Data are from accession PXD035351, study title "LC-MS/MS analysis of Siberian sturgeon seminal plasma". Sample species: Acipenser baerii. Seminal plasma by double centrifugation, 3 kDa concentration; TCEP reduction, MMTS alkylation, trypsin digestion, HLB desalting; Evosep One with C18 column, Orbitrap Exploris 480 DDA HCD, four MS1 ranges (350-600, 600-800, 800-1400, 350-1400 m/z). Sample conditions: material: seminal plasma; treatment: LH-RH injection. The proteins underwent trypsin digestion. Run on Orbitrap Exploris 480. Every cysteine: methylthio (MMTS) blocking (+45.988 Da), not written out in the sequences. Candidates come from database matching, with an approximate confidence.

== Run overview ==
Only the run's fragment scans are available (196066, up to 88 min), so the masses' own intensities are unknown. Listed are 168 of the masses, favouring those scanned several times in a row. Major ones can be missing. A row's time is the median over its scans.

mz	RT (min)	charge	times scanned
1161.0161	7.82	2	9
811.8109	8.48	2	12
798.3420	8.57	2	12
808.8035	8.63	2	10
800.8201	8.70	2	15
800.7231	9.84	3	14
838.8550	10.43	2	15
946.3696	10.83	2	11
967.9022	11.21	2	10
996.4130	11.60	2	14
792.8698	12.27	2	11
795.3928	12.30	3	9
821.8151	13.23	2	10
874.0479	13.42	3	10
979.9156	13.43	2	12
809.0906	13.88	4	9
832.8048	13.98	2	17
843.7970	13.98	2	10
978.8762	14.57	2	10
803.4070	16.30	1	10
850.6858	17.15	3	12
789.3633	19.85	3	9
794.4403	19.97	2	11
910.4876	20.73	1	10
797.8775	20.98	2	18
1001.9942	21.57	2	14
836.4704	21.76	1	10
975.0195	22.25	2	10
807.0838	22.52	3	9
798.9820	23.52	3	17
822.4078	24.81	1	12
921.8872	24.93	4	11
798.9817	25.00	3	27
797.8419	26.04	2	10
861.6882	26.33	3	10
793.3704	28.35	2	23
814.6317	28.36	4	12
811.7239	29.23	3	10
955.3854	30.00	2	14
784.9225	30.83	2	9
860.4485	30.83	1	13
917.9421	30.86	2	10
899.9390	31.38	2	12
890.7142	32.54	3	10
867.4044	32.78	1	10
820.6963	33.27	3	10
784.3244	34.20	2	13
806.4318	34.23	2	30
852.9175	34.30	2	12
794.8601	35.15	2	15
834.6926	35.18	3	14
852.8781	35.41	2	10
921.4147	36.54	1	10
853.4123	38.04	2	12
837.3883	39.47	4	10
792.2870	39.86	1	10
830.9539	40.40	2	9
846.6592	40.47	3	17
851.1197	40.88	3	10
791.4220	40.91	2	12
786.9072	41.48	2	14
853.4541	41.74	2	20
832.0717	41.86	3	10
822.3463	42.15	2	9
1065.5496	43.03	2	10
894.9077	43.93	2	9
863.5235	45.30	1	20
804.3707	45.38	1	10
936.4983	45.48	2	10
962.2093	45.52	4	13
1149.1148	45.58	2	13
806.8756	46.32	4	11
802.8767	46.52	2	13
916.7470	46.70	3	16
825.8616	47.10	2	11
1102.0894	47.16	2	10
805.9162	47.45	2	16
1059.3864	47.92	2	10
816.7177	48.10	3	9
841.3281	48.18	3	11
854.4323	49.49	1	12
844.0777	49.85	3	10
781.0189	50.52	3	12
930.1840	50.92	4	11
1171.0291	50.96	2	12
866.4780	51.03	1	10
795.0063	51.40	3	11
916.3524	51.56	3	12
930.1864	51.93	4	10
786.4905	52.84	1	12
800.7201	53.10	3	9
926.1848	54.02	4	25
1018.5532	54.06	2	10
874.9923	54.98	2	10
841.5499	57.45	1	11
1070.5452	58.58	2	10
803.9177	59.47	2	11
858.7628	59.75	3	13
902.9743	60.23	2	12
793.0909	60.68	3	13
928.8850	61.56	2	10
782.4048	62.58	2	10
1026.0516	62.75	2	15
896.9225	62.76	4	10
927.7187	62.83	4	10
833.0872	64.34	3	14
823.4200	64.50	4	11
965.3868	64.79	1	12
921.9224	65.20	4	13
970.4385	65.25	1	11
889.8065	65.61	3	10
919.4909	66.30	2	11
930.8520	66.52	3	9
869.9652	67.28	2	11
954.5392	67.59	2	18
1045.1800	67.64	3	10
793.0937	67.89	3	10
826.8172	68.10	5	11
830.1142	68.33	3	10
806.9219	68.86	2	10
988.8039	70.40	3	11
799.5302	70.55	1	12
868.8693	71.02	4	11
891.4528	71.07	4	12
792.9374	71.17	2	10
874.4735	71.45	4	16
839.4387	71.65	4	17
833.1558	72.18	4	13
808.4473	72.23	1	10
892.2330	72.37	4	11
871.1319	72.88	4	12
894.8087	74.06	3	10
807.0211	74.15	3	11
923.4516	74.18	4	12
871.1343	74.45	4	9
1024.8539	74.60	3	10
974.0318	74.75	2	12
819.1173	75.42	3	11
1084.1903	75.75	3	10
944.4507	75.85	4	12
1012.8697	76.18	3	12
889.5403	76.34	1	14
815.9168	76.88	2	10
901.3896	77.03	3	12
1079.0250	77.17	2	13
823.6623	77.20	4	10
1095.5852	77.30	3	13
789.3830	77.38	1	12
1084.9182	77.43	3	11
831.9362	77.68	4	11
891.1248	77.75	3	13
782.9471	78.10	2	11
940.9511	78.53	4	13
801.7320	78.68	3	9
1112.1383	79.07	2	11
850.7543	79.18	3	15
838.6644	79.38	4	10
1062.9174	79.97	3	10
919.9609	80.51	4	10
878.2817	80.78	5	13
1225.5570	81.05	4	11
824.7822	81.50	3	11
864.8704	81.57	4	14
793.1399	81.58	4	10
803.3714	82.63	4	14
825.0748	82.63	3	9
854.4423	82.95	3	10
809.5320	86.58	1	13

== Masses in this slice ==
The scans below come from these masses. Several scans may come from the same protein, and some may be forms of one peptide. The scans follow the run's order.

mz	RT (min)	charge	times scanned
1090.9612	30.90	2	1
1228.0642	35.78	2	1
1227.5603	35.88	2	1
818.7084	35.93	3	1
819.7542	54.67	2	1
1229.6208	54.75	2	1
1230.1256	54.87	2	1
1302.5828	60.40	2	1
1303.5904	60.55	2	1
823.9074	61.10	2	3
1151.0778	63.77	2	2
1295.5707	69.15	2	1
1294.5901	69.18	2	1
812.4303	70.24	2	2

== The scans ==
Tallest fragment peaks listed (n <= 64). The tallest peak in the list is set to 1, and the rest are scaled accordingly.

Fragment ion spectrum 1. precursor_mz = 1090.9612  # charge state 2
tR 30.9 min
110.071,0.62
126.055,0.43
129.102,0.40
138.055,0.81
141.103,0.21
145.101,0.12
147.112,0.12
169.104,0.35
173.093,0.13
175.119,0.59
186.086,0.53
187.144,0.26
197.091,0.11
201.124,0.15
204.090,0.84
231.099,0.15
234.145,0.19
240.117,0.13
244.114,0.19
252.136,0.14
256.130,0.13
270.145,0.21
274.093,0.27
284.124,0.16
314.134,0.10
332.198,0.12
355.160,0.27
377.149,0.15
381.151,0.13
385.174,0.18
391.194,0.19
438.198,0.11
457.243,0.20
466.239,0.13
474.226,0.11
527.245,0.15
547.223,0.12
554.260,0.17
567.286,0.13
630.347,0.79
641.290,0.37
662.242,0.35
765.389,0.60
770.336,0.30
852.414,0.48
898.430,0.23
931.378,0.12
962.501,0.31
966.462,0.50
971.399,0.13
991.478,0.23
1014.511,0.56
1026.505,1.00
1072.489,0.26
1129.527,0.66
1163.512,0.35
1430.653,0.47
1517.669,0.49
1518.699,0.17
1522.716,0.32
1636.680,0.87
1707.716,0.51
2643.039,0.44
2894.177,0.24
Fragment matches: 175.119: y1 +R | 466.239: y3 +YQ | 567.286: y4 +T | 765.389: y6 +PT | 852.414: y7 +S | 966.462: y8 +N | 1129.527: y9 +Y | 1430.653: y12 +SDV | 1636.680: y14 +GC | 1707.716: y15 +A | 173.093: b2 +AT | 474.226: b5 +TEA | 256.130: b3-H2O | 385.174: b4-H2O | 527.245: b6-H2O
Proposed sequence: ATTEAAGCSDVYNSPTTYQR
Conf.: 99%
Protein: Cilia- and flagella-associated protein 91 (EOD39_5103, A0A444UFH1, Acipenser ruthenus)

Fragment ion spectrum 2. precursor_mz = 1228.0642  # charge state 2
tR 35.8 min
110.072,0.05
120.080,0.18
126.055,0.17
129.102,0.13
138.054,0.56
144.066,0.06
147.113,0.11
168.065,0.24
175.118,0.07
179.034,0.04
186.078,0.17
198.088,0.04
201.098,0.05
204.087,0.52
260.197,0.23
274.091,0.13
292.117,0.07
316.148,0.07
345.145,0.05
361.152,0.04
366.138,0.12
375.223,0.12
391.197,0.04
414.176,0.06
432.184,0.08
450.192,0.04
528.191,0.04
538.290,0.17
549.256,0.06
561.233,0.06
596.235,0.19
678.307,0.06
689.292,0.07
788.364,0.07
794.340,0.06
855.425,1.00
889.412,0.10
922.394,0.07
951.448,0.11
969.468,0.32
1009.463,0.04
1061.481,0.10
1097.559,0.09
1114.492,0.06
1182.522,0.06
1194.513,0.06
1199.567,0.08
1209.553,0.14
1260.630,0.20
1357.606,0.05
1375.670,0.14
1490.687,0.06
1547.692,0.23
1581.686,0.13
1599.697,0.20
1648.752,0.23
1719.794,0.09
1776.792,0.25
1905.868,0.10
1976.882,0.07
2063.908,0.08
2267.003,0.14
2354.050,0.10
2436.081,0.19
Fragment matches: 147.113: y1 +K | 260.197: y2 +I | 375.223: y3 +D | 538.290: y4 +Y | 855.425: y7 +PGY | 969.468: y8 +N | 1097.559: y9 +K | 1260.630: y10 +Y | 1375.670: y11 +D | 1490.687: y12 +D | 1547.692: y13 +G | 1648.752: y14 +T | 1719.794: y15 +A | 1776.792: y16 +G | 1905.868: y17 +E | 1976.882: y18 +A | 2063.908: y19 +S | 391.197: b4 | 678.307: b7 +SAE | 1194.513: b13 | 1599.697: b16 +YKN | 129.102: y1-H2O | 951.448: y8-H2O | 788.364: b9-H2O | 889.412: b10-H2O | 1581.686: b16-H2O | 596.235: internal PGYYD | 120.080: imm F
Proposed sequence: VSFGSAEGATGDDYKNPGYYDIK selected as M+1
Conf.: 99%
Protein: Carbohydrate-responsive element-binding protein (EOD39_15132, A0A662YMS7, Acipenser ruthenus)

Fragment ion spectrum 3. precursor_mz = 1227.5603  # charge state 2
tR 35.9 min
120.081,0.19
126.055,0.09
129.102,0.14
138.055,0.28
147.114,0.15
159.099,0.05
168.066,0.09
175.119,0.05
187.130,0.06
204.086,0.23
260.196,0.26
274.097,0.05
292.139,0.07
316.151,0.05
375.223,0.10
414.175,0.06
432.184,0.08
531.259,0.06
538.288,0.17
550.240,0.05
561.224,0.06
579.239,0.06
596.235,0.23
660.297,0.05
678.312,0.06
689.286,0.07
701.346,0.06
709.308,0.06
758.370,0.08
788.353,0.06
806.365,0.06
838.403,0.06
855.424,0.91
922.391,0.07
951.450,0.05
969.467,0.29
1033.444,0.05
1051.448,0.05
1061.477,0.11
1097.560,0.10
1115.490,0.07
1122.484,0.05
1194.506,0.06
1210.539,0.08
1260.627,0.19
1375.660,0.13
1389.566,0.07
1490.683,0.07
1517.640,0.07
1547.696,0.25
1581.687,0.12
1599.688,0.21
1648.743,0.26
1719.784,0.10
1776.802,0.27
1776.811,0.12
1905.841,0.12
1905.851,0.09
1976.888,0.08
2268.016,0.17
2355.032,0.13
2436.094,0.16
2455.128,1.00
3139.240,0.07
Fragment matches: 147.114: y1 +K | 260.196: y2 +I | 375.223: y3 +D | 538.288: y4 +Y | 701.346: y5 +Y | 758.370: y6 +G | 855.424: y7 +P | 969.467: y8 +N | 1097.560: y9 +K | 1260.627: y10 +Y | 1375.660: y11 +D | 1490.683: y12 +D | 1547.696: y13 +G | 1648.743: y14 +T | 1719.784: y15 +A | 1776.811: y16 +G | 1905.851: y17 +E | 1976.888: y18 +A | 2268.016: y21 +FGS | 2355.032: y22 +S | 678.312: b7 | 806.365: b9 +GA | 1194.506: b13 | 1599.688: b16 +YKN | 129.102: y1-H2O | 838.403: y7-NH3 | 951.450: y8-H2O | 531.259: b6-H2O | 660.297: b7-H2O | 788.353: b9-H2O | 1581.687: b16-H2O | 432.184: internal NPGY | 596.235: internal PGYYD | 120.081: imm F
Proposed sequence: VSFGSAEGATGDDYKNPGYYDIK
Conf.: 99%
Protein: Carbohydrate-responsive element-binding protein (EOD39_15132, A0A662YMS7, Acipenser ruthenus)

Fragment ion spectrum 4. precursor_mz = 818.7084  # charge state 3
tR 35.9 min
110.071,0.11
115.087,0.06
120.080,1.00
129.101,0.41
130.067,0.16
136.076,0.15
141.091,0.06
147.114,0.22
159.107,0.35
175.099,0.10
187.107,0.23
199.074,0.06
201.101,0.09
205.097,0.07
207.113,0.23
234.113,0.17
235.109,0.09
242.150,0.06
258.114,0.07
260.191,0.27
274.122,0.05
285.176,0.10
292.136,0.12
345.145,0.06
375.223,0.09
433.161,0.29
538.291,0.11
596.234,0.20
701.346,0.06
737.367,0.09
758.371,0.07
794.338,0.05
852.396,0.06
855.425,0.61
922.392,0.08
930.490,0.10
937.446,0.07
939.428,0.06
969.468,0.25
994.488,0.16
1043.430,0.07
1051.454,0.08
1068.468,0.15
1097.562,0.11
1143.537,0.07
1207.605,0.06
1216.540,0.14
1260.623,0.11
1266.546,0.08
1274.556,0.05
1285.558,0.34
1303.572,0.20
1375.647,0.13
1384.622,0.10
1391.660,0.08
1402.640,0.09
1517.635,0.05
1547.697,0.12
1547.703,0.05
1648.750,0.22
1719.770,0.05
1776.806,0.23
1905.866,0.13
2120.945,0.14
The same neutral mass as scan 3, in a different charge state and at about the same time. Shared peaks include scan 3's y9, y10, y11, y13, y14, y15, y16 and y17.
Fragment matches: 147.114: y1 +K | 375.223: y3 +DI | 538.291: y4 +Y | 701.346: y5 +Y | 758.371: y6 +G | 855.425: y7 +P | 969.468: y8 +N | 1097.562: y9 +K | 1260.623: y10 +Y | 1375.647: y11 +D | 1547.703: y13 +GD | 1648.750: y14 +T | 1719.770: y15 +A | 1776.806: y16 +G | 1905.866: y17 +E | 2120.945: y20 +GSA | 187.107: b2 +VS | 129.101: y1-H2O | 205.097: internal FG | 207.113: internal SF-CO | 235.109: internal SF | 596.234: internal PGYYD | 120.080: imm F | 136.076: imm Y
Proposed sequence: VSFGSAEGATGDDYKNPGYYDIK
Conf.: 99%
Protein: Carbohydrate-responsive element-binding protein (EOD39_15132, A0A662YMS7, Acipenser ruthenus)

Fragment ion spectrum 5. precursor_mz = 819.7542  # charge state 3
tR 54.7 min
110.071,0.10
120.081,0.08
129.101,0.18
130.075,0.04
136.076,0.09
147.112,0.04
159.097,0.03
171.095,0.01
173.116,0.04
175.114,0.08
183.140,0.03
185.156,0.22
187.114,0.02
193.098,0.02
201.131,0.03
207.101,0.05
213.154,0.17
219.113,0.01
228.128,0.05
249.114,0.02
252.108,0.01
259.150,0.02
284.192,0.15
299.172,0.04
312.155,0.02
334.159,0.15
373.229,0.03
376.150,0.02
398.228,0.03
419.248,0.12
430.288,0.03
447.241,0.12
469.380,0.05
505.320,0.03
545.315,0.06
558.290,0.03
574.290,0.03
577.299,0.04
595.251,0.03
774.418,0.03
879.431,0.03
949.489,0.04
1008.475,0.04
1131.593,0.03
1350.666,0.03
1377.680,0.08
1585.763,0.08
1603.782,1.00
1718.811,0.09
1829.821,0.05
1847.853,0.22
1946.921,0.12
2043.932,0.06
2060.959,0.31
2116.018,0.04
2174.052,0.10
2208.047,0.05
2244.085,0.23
Fragment matches: 430.288: y3 +VRR | 545.315: y4 +D | 1377.680: y12 | 1603.782: y14 +PE | 1718.811: y15 +D | 1847.853: y16 +E | 1946.921: y17 +V | 2060.959: y18 +N | 2174.052: y19 +I | 1585.763: y14-H2O | 2043.932: y18-NH3 | 219.113: internal AF | 299.172: internal AIN | 120.081: imm F
Proposed sequence: VIAINVEDPEANAFNSIDDVRR
Conf.: 90%
Protein: inorganic diphosphatase (EOD39_5209, A0A444UF63, Acipenser ruthenus)

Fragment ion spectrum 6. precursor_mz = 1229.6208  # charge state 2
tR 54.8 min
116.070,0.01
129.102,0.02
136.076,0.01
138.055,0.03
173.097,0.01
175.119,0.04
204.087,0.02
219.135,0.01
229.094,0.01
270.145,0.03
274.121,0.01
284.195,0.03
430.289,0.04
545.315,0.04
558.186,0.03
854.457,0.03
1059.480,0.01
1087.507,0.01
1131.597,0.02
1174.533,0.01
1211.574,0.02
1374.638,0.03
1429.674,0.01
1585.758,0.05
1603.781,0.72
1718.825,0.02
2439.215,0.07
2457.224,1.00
Fragment matches: 175.119: y1 +R | 430.289: y3 +VR | 545.315: y4 +D | 1603.781: y14 | 1718.825: y15 +D | 1087.507: y19++ | 284.195: b3 +VIA | 854.457: b8 | 1585.758: y14-H2O | 2457.224: precursor
Proposed sequence: VIAINVEDPEANAFNSIDDVRR selected as M+1
Conf.: 90%
Protein: inorganic diphosphatase (EOD39_5209, A0A444UF63, Acipenser ruthenus)

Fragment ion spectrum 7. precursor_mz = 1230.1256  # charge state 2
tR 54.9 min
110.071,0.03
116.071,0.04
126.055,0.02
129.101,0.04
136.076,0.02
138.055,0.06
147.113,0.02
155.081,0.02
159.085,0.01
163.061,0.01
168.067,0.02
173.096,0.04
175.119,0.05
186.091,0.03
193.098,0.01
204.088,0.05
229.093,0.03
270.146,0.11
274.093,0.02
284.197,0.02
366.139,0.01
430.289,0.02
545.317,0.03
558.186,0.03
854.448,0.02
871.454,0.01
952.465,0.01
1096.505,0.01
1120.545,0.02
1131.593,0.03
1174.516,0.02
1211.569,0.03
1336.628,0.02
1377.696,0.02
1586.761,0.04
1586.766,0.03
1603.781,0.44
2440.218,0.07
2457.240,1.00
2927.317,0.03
Fragment matches: 175.119: y1 +R | 430.289: y3 +VR | 545.317: y4 +D | 1377.696: y12 | 1603.781: y14 +PE | 284.197: b3 +VIA | 1586.761: y14-NH3 | 2457.240: precursor
Proposed sequence: VIAINVEDPEANAFNSIDDVRR selected as M+2
Conf.: 90%
Protein: inorganic diphosphatase (EOD39_5209, A0A444UF63, Acipenser ruthenus)

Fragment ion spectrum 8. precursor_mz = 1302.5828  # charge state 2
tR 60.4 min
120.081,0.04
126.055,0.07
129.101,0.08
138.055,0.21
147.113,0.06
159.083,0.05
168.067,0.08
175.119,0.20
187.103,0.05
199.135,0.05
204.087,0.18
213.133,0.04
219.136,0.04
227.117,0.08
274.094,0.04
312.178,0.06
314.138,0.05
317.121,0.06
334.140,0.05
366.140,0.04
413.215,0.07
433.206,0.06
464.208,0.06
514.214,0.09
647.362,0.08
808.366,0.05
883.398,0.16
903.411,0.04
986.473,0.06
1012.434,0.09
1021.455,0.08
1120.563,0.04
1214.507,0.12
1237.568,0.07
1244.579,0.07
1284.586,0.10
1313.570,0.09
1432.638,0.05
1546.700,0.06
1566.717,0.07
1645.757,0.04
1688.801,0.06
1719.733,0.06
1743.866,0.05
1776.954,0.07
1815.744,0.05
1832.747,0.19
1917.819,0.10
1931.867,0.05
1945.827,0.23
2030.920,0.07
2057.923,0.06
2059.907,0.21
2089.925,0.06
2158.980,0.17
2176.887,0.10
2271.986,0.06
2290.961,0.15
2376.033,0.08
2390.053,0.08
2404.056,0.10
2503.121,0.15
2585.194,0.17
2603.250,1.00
Fragment matches: 175.119: y1 +R | 883.398: y7 | 1012.434: y8 +E | 1214.507: y10 +SD | 1313.570: y11 +V | 2503.121: y22 | 903.411: b8 | 1566.717: y14-CH4SO | 120.081: imm F
Proposed sequence: TFADEPLEAGM(+15.99)IVSDEPGFYEDR
Conf.: 90%
Protein: Xaa-Pro aminopeptidase 1 (EOD39_2303, A0A444U2B5, Acipenser ruthenus)

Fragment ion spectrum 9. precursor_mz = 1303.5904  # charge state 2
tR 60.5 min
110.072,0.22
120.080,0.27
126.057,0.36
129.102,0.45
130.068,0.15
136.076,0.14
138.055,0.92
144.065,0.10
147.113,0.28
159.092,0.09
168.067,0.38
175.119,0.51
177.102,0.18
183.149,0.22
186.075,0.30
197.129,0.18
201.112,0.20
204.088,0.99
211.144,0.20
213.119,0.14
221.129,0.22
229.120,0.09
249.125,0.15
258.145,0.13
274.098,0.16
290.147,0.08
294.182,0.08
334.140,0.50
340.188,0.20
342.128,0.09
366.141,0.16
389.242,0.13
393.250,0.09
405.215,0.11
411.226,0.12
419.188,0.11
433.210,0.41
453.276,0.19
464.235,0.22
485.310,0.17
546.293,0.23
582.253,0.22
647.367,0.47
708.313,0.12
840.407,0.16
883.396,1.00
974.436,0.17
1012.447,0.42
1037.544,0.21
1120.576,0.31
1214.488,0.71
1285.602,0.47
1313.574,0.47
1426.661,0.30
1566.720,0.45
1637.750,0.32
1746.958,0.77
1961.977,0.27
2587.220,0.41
Fragment matches: 175.119: y1 +R | 290.147: y2 +D | 419.188: y3 +E | 582.253: y4 +Y | 883.396: y7 +PGF | 1012.447: y8 +E | 1214.488: y10 +SD | 1313.574: y11 +V | 1426.661: y12 +I | 249.125: b2 +TF | 974.436: b9 | 1566.720: y14-CH4SO | 1637.750: y15-CH4SO | 221.129: a2 | 334.140: internal FAD | 340.188: internal EPL | 342.128: internal DEP | 411.226: internal PLEA | 120.080: imm F | 136.076: imm Y
Proposed sequence: TFADEPLEAGM(+15.99)IVSDEPGFYEDR selected as M+2
Conf.: 98%
Protein: Xaa-Pro aminopeptidase 1 (EOD39_2303, A0A444U2B5, Acipenser ruthenus)

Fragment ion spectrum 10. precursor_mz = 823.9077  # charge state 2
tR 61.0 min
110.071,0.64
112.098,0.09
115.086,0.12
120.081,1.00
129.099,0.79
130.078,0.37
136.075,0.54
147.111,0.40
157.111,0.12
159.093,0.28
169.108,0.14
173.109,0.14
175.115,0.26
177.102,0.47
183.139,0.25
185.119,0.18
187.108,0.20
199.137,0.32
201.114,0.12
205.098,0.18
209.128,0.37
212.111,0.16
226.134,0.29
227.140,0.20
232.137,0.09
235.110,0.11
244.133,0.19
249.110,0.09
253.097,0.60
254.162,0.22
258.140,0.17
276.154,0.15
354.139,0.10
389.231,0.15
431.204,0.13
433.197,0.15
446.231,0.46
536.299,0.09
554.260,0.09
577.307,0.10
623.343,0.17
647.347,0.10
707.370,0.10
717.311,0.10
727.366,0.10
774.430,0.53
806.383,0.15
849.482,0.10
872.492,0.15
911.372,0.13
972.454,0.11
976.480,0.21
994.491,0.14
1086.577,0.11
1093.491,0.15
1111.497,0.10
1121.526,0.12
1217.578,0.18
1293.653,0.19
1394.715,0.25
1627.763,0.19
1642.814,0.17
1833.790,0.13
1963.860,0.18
Fragment matches: 147.111: y1 +K | 276.154: y2 +E | 536.299: y4 +FL | 623.343: y5 +S | 1293.653: y11 | 647.347: y11++ | 1394.715: y12 +T | 253.097: b2 +DH | 354.139: b3 +T | 911.372: b8 | 1111.497: b10 +LS | 258.140: y2-H2O | 1093.491: b10-H2O | 110.071: imm H | 120.081: imm F
Proposed sequence: DHTSNQDLLSFLEK
Conf.: 99%
Protein: Major facilitator superfamily domain-containing protein 6-like protein B (EOD39_10978, A0A662YSV4, Acipenser ruthenus)

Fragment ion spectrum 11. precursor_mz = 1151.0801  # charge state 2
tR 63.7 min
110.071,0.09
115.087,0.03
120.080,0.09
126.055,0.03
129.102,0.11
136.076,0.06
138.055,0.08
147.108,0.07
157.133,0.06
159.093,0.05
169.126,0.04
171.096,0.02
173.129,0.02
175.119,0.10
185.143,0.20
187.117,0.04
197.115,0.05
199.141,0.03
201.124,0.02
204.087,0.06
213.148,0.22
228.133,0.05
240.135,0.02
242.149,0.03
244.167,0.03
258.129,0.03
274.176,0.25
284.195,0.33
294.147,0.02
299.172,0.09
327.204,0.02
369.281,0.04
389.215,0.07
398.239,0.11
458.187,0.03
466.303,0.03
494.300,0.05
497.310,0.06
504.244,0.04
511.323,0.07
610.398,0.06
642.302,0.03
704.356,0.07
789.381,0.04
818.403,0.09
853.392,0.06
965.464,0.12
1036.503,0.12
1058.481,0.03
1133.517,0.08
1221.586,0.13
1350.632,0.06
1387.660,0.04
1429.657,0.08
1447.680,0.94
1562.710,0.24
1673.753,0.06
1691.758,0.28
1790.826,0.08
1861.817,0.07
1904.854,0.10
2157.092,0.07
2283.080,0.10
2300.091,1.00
Against scan 5, the neutral mass is about 156.10 Da lighter. Shifted by that mass: scan 5's y4 to 389.215 (y3 here), y12 to 1221.586 (y11 here), y14 to 1447.680 (y13 here), y15 to 1562.710 (y14 here), y16 to 1691.758 (y15 here).
Fragment matches: 175.119: y1 +R | 389.215: y3 +DV | 504.244: y4 +D | 704.356: y6 +SI | 818.403: y7 +N | 965.464: y8 +F | 1036.503: y9 +A | 1221.586: y11 +AN | 1350.632: y12 +E | 1447.680: y13 +P | 1562.710: y14 +D | 1691.758: y15 +E | 1790.826: y16 +V | 1904.854: y17 +N | 284.195: b3 +VIA | 511.323: b5 +IN | 610.398: b6 +V | 1133.517: y10-NH3 | 1429.657: y13-H2O | 1673.753: y15-H2O | 494.300: b5-NH3 | 173.129: internal SI-CO | 201.124: internal SI | 228.133: internal IN | 299.172: internal AIN | 327.204: internal INV | 398.239: internal AINV | 458.187: internal NVED | 120.080: imm F
Proposed sequence: VIAINVEDPEANAFNSIDDVR
Conf.: 90%
Protein: inorganic diphosphatase (EOD39_5209, A0A444UF63, Acipenser ruthenus)

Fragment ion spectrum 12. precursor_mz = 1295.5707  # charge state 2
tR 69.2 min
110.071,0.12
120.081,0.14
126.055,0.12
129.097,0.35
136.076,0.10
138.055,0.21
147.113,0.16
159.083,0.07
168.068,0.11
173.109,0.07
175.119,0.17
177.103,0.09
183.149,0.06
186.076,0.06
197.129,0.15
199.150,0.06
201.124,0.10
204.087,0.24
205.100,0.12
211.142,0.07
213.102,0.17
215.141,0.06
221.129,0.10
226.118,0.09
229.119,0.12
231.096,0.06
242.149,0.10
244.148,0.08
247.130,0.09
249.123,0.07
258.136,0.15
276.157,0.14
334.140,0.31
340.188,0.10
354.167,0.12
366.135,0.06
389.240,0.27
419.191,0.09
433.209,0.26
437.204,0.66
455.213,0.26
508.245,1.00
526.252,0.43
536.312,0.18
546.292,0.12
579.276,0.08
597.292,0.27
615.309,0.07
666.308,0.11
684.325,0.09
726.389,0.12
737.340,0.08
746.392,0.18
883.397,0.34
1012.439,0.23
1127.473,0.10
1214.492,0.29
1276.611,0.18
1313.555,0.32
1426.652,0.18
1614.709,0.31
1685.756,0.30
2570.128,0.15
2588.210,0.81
Fragment matches: 175.119: y1 +R | 419.191: y3 +ED | 883.397: y7 | 1012.439: y8 +E | 1127.473: y9 +D | 1214.492: y10 +S | 1313.555: y11 +V | 1426.652: y12 +I | 1614.709: y14 +GM | 1685.756: y15 +A | 249.123: b2 +TF | 221.129: a2 | 334.140: internal FAD | 340.188: internal EPL | 455.213: internal DEPL | 120.081: imm F | 136.076: imm Y
Proposed sequence: TFADEPLEAGMIVSDEPGFYEDR selected as M+2
Conf.: 99%
Protein: Xaa-Pro aminopeptidase 1 (EOD39_2303, A0A444U2B5, Acipenser ruthenus)

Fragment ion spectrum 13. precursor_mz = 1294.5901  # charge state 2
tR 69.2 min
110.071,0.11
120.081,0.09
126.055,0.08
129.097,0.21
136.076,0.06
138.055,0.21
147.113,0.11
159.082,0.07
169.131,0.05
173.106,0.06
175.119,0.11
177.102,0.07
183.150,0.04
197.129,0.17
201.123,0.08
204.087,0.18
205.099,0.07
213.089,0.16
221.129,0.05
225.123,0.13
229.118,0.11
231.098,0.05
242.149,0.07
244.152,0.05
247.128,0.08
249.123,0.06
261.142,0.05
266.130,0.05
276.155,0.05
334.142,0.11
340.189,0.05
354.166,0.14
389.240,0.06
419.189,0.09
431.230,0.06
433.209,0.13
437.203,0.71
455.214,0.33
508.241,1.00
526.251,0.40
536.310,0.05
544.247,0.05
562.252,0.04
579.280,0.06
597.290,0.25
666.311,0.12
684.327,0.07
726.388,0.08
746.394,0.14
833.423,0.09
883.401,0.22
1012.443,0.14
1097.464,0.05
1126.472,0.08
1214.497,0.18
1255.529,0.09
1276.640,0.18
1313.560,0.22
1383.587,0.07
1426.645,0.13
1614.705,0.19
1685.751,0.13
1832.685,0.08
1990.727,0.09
Relative to scan 8, the neutral mass is about 15.99 Da lighter. The peaks in common include that scan's y1, y7, y8, y10 and y11.
Fragment matches: 175.119: y1 +R | 419.189: y3 +ED | 883.401: y7 | 1012.443: y8 +E | 1214.497: y10 +SD | 1313.560: y11 +V | 1426.645: y12 +I | 1614.705: y14 +GM | 1685.751: y15 +A | 249.123: b2 +TF | 1126.472: y20-NH3++ | 221.129: a2 | 334.142: internal FAD | 340.189: internal EPL | 431.230: internal MIVS | 455.214: internal DEPL | 120.081: imm F | 136.076: imm Y
Proposed sequence: TFADEPLEAGMIVSDEPGFYEDR
Conf.: 90%
Protein: Xaa-Pro aminopeptidase 1 (EOD39_2303, A0A444U2B5, Acipenser ruthenus)

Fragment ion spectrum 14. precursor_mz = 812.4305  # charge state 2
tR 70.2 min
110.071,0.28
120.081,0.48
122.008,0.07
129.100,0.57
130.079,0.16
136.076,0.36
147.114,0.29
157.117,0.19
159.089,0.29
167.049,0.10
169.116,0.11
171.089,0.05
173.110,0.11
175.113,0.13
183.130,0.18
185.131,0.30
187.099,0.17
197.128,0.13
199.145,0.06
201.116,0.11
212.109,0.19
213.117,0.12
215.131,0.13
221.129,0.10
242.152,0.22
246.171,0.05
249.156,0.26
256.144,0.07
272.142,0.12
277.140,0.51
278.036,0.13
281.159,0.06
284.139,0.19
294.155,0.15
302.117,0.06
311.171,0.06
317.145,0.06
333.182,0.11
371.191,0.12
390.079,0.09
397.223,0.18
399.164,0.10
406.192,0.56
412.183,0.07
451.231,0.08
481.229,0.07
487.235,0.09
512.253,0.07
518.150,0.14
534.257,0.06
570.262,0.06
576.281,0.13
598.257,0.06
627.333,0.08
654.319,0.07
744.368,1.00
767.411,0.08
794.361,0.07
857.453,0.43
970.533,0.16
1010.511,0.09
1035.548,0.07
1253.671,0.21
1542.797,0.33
Fragment matches: 147.114: y1 +K | 576.281: y4 +DQW | 744.368: y6 +PA | 857.453: y7 +I | 970.533: y8 +I | 1253.671: y10 +PW | 627.333: y10++ | 371.191: b4 | 654.319: b6 +PW | 767.411: b7 +I | 129.100: a2 | 397.223: internal PWI | 399.164: internal DPW | 412.183: internal PADQ | 512.253: internal DPWI | 159.089: imm W
Proposed sequence: VGVDPWIIPADQWK
Conf.: 90%
Protein: Xaa-Pro aminopeptidase 1 (EOD39_2303, A0A444U2B5, Acipenser ruthenus)

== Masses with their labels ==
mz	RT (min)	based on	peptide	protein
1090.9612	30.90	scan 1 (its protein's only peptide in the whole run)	ATTEAAGCSDVYNSPTTYQR	Cilia- and flagella-associated protein 91 (A0A444UFH1) (rests on one peptide)
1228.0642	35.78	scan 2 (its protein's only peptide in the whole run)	VSFGSAEGATGDDYKNPGYYDIK selected as M+1	Carbohydrate-responsive element-binding protein (A0A662YMS7) (rests on one peptide)
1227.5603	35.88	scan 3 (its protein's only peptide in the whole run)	VSFGSAEGATGDDYKNPGYYDIK	Carbohydrate-responsive element-binding protein (A0A662YMS7) (rests on one peptide)
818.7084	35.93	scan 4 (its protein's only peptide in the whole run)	VSFGSAEGATGDDYKNPGYYDIK	Carbohydrate-responsive element-binding protein (A0A662YMS7) (rests on one peptide)
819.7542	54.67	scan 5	VIAINVEDPEANAFNSIDDVRR	inorganic diphosphatase (A0A444UF63)
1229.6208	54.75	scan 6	VIAINVEDPEANAFNSIDDVRR selected as M+1	inorganic diphosphatase (A0A444UF63)
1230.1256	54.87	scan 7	VIAINVEDPEANAFNSIDDVRR selected as M+2	inorganic diphosphatase (A0A444UF63)
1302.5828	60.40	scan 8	TFADEPLEAGM(+15.99)IVSDEPGFYEDR	Xaa-Pro aminopeptidase 1 (A0A444U2B5)
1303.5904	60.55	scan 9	TFADEPLEAGM(+15.99)IVSDEPGFYEDR selected as M+2	Xaa-Pro aminopeptidase 1 (A0A444U2B5)
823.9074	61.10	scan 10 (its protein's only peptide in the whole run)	DHTSNQDLLSFLEK	Major facilitator superfamily domain-containing protein 6-like protein B (A0A662YSV4) (rests on one peptide)
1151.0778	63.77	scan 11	VIAINVEDPEANAFNSIDDVR	inorganic diphosphatase (A0A444UF63)
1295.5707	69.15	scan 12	TFADEPLEAGMIVSDEPGFYEDR selected as M+2	Xaa-Pro aminopeptidase 1 (A0A444U2B5)
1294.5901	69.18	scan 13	TFADEPLEAGMIVSDEPGFYEDR	Xaa-Pro aminopeptidase 1 (A0A444U2B5)
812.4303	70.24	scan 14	VGVDPWIIPADQWK	Xaa-Pro aminopeptidase 1 (A0A444U2B5)

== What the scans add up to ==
- Scans 5, 6, 7 and 11: 2 peptides of inorganic diphosphatase (EOD39_5209, A0A444UF63, Acipenser ruthenus). These scans cover residues 71-92 of its 181 residues.
- Scans 8, 9, 12, 13 and 14: 2 peptides of Xaa-Pro aminopeptidase 1 (EOD39_2303, A0A444U2B5, Acipenser ruthenus). These scans cover residues 101-114 and 492-514 of its 604 residues.